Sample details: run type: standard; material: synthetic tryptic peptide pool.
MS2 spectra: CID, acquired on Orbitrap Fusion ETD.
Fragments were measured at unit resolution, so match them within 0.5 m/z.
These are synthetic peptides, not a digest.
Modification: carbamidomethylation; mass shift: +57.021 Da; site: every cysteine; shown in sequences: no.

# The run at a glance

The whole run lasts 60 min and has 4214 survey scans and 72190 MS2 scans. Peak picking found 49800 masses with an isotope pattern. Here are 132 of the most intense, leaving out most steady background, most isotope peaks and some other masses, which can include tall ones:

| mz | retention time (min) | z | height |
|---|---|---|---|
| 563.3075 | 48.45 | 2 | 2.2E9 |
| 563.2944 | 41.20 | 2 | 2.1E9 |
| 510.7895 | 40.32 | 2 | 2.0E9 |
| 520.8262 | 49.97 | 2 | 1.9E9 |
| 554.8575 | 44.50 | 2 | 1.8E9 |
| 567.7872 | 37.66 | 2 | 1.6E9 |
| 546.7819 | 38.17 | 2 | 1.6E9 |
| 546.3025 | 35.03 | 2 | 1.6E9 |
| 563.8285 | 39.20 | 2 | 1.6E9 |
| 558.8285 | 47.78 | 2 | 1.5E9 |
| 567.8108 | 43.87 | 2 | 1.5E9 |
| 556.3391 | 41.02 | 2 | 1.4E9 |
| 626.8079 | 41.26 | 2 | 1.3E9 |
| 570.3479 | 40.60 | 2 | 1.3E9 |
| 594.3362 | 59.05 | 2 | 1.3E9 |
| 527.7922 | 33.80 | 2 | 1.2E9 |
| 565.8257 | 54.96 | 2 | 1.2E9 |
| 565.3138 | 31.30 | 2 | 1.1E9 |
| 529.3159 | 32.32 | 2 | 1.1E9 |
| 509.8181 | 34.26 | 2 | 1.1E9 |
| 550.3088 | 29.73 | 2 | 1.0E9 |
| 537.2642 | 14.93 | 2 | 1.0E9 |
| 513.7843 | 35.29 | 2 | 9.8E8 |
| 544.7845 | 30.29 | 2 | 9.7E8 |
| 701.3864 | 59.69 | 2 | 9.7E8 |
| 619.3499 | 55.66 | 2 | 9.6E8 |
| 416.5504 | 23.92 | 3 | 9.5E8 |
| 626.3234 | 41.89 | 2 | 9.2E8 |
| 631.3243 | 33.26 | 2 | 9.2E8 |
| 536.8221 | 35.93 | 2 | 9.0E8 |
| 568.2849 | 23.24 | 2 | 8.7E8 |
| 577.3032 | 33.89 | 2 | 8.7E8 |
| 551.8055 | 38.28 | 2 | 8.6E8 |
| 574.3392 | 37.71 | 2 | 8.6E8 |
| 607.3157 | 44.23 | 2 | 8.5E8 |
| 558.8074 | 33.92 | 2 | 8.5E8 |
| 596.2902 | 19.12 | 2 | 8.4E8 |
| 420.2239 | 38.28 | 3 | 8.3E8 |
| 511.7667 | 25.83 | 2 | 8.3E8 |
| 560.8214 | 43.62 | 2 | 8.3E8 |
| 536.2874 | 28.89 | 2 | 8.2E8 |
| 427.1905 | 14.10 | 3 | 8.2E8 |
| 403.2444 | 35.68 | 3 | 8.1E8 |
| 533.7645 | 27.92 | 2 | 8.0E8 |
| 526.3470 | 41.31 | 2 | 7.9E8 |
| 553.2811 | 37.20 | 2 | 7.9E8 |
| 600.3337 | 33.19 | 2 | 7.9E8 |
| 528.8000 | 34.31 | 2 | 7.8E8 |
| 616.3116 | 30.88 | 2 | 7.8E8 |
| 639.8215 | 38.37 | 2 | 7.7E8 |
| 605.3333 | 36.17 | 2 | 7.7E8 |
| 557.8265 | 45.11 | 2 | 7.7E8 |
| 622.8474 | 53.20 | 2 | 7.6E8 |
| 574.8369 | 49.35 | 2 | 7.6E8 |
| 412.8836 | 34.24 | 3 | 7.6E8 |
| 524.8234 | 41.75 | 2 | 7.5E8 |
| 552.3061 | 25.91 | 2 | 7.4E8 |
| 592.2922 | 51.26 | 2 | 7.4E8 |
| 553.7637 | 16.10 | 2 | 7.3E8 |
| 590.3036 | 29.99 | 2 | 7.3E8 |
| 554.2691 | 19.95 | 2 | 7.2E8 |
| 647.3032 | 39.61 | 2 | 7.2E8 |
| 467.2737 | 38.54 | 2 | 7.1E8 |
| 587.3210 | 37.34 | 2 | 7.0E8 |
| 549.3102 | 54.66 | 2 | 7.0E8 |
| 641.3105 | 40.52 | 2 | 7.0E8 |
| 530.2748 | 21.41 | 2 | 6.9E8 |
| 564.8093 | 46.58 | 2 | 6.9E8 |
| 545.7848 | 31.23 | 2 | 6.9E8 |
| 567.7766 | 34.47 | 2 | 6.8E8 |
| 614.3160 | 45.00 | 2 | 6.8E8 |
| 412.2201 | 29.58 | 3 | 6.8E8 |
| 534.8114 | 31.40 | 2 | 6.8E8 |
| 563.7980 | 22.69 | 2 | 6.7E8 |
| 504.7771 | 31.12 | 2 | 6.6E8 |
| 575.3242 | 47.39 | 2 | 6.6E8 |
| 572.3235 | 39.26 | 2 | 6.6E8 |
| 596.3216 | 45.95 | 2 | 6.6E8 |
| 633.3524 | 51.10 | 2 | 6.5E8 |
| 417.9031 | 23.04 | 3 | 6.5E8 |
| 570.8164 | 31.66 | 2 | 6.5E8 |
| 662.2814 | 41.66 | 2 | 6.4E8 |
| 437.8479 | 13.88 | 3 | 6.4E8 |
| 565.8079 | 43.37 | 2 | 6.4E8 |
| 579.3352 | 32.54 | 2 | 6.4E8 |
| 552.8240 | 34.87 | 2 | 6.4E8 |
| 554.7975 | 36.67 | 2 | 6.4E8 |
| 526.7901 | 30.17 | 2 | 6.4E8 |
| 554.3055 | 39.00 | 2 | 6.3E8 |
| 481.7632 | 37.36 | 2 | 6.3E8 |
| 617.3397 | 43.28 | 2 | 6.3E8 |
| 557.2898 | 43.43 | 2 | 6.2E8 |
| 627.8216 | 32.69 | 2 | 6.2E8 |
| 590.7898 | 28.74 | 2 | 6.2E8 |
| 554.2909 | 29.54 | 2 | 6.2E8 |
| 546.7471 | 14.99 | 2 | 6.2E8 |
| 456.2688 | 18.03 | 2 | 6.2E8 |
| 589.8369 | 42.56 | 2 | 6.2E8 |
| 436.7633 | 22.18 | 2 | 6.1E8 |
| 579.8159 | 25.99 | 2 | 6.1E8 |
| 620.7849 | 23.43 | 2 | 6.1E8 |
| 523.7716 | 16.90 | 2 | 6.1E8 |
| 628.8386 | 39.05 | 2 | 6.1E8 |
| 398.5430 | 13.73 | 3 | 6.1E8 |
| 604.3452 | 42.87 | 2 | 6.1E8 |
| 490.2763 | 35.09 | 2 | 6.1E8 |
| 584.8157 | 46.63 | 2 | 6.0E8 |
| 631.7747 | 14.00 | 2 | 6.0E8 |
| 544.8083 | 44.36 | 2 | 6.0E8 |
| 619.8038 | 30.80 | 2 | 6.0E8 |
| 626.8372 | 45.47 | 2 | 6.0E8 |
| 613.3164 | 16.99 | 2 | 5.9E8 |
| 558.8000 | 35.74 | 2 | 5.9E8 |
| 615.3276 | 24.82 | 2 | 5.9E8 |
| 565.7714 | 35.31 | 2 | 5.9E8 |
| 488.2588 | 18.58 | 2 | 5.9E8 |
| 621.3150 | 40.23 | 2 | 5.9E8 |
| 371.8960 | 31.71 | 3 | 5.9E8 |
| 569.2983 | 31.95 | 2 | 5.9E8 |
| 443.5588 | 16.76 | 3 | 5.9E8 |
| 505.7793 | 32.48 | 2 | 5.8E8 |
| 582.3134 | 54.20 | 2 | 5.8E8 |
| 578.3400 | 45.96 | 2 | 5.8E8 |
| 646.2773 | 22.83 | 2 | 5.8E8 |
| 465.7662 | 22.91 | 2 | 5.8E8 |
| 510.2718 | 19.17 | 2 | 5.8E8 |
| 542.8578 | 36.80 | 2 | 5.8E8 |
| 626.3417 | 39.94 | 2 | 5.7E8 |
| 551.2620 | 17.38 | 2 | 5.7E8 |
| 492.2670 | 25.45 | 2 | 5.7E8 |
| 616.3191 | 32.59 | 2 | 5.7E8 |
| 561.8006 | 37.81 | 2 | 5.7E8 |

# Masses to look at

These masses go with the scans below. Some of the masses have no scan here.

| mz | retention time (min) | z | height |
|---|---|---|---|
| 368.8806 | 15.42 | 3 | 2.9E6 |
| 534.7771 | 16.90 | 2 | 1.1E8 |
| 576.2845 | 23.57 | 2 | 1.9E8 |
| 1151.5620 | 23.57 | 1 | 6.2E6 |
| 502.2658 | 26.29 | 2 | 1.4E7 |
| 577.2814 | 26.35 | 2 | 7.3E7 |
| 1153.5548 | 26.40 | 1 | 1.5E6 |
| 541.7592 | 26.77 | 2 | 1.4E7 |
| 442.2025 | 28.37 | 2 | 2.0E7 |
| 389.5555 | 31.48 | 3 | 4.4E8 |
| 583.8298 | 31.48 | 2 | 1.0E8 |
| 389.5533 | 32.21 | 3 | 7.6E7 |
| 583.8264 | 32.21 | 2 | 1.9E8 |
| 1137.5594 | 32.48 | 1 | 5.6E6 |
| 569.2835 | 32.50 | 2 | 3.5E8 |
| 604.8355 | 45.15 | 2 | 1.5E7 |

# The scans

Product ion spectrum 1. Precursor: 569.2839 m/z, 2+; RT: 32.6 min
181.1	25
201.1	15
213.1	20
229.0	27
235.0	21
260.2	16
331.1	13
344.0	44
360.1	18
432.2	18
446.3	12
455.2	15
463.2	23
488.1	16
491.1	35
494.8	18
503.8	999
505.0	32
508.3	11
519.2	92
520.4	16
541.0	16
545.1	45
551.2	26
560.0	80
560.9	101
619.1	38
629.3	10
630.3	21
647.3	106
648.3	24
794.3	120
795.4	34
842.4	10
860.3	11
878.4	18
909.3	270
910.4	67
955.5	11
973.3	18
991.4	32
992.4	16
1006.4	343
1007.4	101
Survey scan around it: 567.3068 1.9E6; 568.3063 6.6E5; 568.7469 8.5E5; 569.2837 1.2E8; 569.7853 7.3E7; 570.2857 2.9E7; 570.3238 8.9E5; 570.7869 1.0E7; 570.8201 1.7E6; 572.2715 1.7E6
Sequence: MPDFQSTALK
Estimated confidence: secure
Peaks accounted for: y3 at 331.1, y4 at 432.2, y5 at 519.2, y6 at 647.3, y7 at 794.3, y8 at 909.3, y9 at 1006.4, y9^2+ at 503.8, b2 at 229.0, b3 at 344.0, b4 at 491.1, b5 at 619.1, b9 at 991.4, y6-NH3 at 630.3, a4 at 463.2, y5 13C at 520.4, y6 13C at 648.3, y7 13C at 795.4, y8 13C at 910.4, b9 13C at 992.4, y9 13C at 1007.4

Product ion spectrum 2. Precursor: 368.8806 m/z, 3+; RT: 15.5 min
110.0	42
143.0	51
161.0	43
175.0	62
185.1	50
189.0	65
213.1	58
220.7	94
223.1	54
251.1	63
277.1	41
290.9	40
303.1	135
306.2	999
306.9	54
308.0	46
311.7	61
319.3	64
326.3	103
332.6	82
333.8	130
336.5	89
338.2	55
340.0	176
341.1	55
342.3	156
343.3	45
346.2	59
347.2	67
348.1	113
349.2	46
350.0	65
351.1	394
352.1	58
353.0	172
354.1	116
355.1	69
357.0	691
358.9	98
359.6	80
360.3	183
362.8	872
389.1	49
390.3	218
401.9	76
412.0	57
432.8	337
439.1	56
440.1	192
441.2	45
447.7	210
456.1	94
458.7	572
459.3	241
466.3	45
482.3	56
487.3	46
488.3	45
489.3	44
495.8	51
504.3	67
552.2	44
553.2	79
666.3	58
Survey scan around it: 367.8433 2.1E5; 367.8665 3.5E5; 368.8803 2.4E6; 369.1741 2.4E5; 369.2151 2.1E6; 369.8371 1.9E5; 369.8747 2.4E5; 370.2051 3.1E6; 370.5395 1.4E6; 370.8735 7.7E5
Sequence: STHLILHQR
Estimated confidence: secure
Peaks accounted for: y1 at 175.0, y2 at 303.1, y3 at 440.1, y4 at 553.2, y5 at 666.3, y6^2+ at 390.3, y7^2+ at 458.7, y7^3+ at 306.2, y8^3+ at 340.0, b2 at 189.0, b3 at 326.3, b4 at 439.1, b5 at 552.2, a2 at 161.0, parent-H2O^3+ at 362.8, Imm-H at 110.0, y3 13C at 441.2

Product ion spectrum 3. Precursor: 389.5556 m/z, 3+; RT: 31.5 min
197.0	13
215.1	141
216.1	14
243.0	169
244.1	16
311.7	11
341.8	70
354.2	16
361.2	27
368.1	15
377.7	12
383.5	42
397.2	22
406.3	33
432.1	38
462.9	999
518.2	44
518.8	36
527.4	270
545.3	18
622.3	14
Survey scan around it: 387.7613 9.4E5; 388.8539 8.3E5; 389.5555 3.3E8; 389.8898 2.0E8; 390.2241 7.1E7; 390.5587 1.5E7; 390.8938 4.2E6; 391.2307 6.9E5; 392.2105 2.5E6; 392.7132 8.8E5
Sequence: LELEHLASVR
Estimated confidence: secure
Peaks accounted for: y3 at 361.2, y4 at 432.1, y5 at 545.3, y6^2+ at 341.8, y7^2+ at 406.3, y8^2+ at 462.9, y9^2+ at 527.4, b2 at 243.0, b5 at 622.3, y7-H2O^2+ at 397.2, y9-H2O^2+ at 518.2, a2 at 215.1, parent-H2O^3+ at 383.5

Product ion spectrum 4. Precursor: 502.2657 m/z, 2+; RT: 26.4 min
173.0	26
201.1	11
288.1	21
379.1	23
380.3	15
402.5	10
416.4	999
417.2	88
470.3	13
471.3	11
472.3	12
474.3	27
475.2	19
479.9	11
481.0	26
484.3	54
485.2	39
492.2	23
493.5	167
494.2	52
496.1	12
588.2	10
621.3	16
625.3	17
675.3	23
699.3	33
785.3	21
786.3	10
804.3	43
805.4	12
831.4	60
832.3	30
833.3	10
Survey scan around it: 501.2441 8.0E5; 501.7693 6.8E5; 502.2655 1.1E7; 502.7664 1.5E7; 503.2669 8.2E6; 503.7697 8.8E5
Sequence: TAPLEIGM[Oxidation]R
Estimated confidence: secure
Peaks accounted for: y3 at 379.1, y4 at 492.2, y7 at 831.4, y7^2+ at 416.4, b2 at 173.0, b6 at 625.3, a5 at 484.3, parent-H2O^2+ at 493.5, y7 13C at 832.3

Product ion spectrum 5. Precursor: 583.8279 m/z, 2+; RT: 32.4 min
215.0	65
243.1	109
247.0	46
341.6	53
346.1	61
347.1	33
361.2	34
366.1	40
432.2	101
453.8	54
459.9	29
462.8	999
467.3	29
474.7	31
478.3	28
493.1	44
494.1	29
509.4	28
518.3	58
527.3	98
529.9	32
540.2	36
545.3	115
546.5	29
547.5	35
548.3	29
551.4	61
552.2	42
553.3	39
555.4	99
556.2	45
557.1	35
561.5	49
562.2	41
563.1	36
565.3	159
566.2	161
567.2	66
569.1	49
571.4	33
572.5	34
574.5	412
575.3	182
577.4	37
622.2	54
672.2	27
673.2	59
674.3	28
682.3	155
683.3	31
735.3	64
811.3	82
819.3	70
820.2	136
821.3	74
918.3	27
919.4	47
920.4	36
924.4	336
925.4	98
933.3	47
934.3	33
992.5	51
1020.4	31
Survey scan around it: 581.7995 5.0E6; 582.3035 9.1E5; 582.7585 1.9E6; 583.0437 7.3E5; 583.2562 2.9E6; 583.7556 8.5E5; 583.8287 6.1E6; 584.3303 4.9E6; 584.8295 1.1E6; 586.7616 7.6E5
The same neutral mass as scan 3, at another charge. Shared peaks include scan 3's b2, b5, y3, y4, y5, y6^2+ and y8^2+.
Sequence: LELEHLASVR
Estimated confidence: secure
Peaks accounted for: y3 at 361.2, y4 at 432.2, y5 at 545.3, y6 at 682.3, y6^2+ at 341.6, y7 at 811.3, y8 at 924.4, y8^2+ at 462.8, b2 at 243.1, b5 at 622.2, b6 at 735.3, b9 at 992.5, a2 at 215.0, y5-H2O or y9^2+ at 527.3, parent-H2O^2+ at 574.5, y6 13C at 683.3, y8 13C at 925.4

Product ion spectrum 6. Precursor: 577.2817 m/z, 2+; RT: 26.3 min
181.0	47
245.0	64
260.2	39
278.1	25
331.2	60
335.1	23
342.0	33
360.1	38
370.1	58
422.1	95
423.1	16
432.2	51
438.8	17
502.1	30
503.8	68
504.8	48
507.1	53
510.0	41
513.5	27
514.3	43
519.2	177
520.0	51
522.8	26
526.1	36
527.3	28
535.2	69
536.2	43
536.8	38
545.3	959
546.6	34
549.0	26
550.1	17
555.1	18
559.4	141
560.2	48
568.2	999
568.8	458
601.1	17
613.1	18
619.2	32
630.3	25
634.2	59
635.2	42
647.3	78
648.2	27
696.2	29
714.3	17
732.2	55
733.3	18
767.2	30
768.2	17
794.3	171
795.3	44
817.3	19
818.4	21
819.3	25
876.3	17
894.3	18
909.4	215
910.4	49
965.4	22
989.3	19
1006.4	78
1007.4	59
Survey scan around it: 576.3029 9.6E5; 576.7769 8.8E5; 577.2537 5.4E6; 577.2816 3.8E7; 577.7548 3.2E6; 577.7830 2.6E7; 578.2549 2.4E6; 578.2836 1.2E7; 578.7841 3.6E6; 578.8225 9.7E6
Against scan 1, this peptide measures about 16.00 Da heavier. The peaks in common include scan 1's y3, y4, y5, y6, y7, y8 and y9. Shifted by that mass: that scan's b2 to 245.0, b3 to 360.1, b4 to 507.1, b5 to 635.2, b9 to 1007.4.
Sequence: M[Oxidation]PDFQSTALK
Estimated confidence: secure
Peaks accounted for: y3 at 331.2, y4 at 432.2, y5 at 519.2, y6 at 647.3, y7 at 794.3, y8 at 909.4, y9 at 1006.4, b2 at 245.0, b3 at 360.1, b4 at 507.1, b5 at 635.2, b8 at 894.3, b9 at 1007.4, y5-NH3 at 502.1, y6-NH3 at 630.3, b3-H2O at 342.0, parent-H2O^2+ at 568.2, y5 13C at 520.0, y6 13C at 648.2, y8 13C at 910.4

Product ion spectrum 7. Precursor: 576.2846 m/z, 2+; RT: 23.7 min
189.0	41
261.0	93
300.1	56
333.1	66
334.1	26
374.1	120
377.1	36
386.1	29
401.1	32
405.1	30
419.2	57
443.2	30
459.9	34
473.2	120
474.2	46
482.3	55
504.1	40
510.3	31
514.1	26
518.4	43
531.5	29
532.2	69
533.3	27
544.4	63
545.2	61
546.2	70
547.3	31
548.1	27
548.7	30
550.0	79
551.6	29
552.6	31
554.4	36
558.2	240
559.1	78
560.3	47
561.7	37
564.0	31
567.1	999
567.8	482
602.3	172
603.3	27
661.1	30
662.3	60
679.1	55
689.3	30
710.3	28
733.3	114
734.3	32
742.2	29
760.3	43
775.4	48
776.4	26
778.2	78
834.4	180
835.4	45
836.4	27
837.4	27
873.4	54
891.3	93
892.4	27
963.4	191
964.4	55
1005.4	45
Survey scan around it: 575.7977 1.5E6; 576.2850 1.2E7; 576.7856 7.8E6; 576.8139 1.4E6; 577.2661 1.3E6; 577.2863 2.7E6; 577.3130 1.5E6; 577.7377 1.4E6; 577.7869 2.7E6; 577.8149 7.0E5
Sequence: STETMEVINK
Estimated confidence: secure
Peaks accounted for: y2 at 261.0, y3 at 374.1, y4 at 473.2, y5 at 602.3, y6 at 733.3, y7 at 834.4, y8 at 963.4, b2 at 189.0, b4 at 419.2, b5 at 550.0, b6 at 679.1, b7 at 778.2, b8 at 891.3, b9 at 1005.4, b3-H2O at 300.1, b4-H2O at 401.1, b5-H2O at 532.2, b6-H2O at 661.1, b7-H2O at 760.3, parent-H2O^2+ at 567.1, y4 13C at 474.2, b5-H2O 13C at 533.3, y5 13C at 603.3, y6 13C at 734.3, y7 13C at 835.4, b8 13C at 892.4, y8 13C at 964.4

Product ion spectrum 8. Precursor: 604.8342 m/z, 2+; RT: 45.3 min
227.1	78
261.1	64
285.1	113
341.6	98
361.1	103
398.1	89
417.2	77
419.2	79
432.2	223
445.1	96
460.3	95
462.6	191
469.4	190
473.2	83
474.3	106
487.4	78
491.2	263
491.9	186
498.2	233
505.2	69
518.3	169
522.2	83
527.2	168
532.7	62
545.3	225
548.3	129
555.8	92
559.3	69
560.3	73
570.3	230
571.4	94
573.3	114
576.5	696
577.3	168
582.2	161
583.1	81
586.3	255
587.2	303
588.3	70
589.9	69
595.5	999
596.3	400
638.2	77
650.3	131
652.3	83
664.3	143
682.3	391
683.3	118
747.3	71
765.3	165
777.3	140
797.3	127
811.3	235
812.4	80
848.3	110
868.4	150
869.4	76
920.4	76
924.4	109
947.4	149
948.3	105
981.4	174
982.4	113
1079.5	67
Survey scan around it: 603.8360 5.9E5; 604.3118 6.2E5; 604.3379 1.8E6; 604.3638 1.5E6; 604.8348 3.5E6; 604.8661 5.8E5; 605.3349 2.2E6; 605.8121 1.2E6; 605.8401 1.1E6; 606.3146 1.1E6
Compared with scan 3, the neutral mass is about 42.01 Da heavier. Recurring here: that scan's y3, y4, y5, y6^2+ and y8^2+. Shifted by that mass: scan 3's b2 to 285.1, b5 to 664.3.
Sequence: [Acetyl]-LELEHLASVR
Estimated confidence: uncertain
Peaks accounted for: y3 at 361.1, y4 at 432.2, y5 at 545.3, y6 at 682.3, y6^2+ at 341.6, y7 at 811.3, y8 at 924.4, y8^2+ at 462.6, b2 at 285.1, b3 at 398.1, b4 at 527.2, b5 at 664.3, b6 at 777.3, b7 at 848.3, parent-H2O^2+ at 595.5, y6 13C at 683.3, y7 13C at 812.4

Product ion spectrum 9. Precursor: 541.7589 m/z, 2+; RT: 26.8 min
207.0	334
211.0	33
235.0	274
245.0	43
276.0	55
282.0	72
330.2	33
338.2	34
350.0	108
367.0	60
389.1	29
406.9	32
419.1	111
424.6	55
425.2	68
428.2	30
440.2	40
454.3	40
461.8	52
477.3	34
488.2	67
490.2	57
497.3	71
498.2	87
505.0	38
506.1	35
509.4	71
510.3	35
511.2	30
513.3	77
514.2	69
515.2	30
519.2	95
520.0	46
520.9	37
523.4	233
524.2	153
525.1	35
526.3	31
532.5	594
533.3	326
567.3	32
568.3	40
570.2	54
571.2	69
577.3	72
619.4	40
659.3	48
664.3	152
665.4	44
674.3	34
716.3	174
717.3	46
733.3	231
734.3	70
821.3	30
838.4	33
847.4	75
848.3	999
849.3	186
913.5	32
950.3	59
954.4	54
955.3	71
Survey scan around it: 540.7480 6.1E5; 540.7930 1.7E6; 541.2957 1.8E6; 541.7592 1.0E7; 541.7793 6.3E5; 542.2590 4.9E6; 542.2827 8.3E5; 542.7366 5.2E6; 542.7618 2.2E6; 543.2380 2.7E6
Sequence: no peptide assigned

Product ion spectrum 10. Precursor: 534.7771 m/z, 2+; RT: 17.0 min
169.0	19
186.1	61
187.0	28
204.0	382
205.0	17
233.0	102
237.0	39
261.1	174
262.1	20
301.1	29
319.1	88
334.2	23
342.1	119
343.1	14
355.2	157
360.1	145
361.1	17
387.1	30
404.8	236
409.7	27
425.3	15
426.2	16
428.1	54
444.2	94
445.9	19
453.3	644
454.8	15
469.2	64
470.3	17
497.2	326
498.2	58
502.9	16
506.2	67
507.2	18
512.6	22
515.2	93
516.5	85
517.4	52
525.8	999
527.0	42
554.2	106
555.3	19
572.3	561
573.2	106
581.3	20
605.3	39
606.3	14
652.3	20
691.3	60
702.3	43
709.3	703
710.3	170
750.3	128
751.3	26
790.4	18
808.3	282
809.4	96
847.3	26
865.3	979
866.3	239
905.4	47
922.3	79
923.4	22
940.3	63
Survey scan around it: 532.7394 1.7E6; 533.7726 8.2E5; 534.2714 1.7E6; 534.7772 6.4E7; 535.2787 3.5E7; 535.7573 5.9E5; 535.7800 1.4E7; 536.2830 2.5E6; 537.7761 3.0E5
Sequence: YPVHGPVDGK
Estimated confidence: secure
Peaks accounted for: y2 at 204.0, y3 at 319.1, y5 at 515.2, y6 at 572.3, y7 at 709.3, y7^2+ at 355.2, y8 at 808.3, y8^2+ at 404.8, y9 at 905.4, y9^2+ at 453.3, b2 at 261.1, b3 at 360.1, b4 at 497.2, b5 at 554.2, b7 at 750.3, b8 at 865.3, b9 at 922.3, y2-H2O at 186.1, y3-H2O at 301.1, y7-H2O at 691.3, y9-H2O^2+ at 444.2, b3-H2O at 342.1, b8-H2O at 847.3, a2 at 233.0, a4 at 469.2, parent-H2O^2+ at 525.8, b3 13C at 361.1, y6 13C at 573.2, y7 13C at 710.3, b7 13C at 751.3, y8 13C at 809.4, b8 13C at 866.3, b9 13C at 923.4

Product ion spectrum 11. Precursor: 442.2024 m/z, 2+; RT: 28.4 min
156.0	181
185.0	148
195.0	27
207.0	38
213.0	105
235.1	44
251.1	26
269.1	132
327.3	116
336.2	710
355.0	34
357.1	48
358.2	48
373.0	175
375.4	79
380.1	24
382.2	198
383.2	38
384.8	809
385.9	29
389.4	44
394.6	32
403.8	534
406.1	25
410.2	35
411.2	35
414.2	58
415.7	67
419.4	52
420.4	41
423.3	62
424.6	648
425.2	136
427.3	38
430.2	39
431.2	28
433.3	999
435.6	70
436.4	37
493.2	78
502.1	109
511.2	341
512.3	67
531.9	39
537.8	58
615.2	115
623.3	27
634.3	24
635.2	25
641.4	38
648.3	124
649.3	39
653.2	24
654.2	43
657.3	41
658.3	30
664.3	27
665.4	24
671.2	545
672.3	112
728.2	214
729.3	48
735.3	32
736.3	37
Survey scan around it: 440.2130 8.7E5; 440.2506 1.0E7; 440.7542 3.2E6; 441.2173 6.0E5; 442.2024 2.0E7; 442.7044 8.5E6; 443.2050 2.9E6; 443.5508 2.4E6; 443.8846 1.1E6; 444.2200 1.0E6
Sequence: DPCELLH
Estimated confidence: secure
Peaks accounted for: y1 at 156.0, y2 at 269.1, y3 at 382.2, y4 at 511.2, y5 at 671.2, y5^2+ at 336.2, y6^2+ at 384.8, b2 at 213.0, b3 at 373.0, b4 at 502.1, b5 at 615.2, b6 at 728.2, y2-H2O at 251.1, y4-H2O at 493.2, y5-H2O^2+ at 327.3, b2-H2O at 195.0, b3-H2O at 355.0, a2 at 185.0, parent-H2O^2+ at 433.3, y3 13C at 383.2, y4 13C at 512.3, y5 13C at 672.3, b6 13C at 729.3

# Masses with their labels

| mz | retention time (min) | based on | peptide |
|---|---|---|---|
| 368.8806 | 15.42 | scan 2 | STHLILHQR |
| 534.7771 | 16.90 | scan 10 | YPVHGPVDGK |
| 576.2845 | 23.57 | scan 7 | STETMEVINK |
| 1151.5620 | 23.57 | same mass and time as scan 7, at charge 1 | STETMEVINK |
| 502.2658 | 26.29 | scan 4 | TAPLEIGM[Oxidation]R |
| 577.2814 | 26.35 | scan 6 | M[Oxidation]PDFQSTALK |
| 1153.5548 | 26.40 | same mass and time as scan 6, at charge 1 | M[Oxidation]PDFQSTALK |
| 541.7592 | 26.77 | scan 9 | not assigned |
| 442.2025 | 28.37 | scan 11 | DPCELLH |
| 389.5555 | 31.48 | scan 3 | LELEHLASVR |
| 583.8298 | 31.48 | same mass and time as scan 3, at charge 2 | LELEHLASVR |
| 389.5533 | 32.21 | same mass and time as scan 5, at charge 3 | LELEHLASVR |
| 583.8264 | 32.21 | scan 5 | LELEHLASVR |
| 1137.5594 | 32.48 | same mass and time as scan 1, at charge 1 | MPDFQSTALK |
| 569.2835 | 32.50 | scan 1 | MPDFQSTALK |
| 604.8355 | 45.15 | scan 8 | [Acetyl]-LELEHLASVR (uncertain) |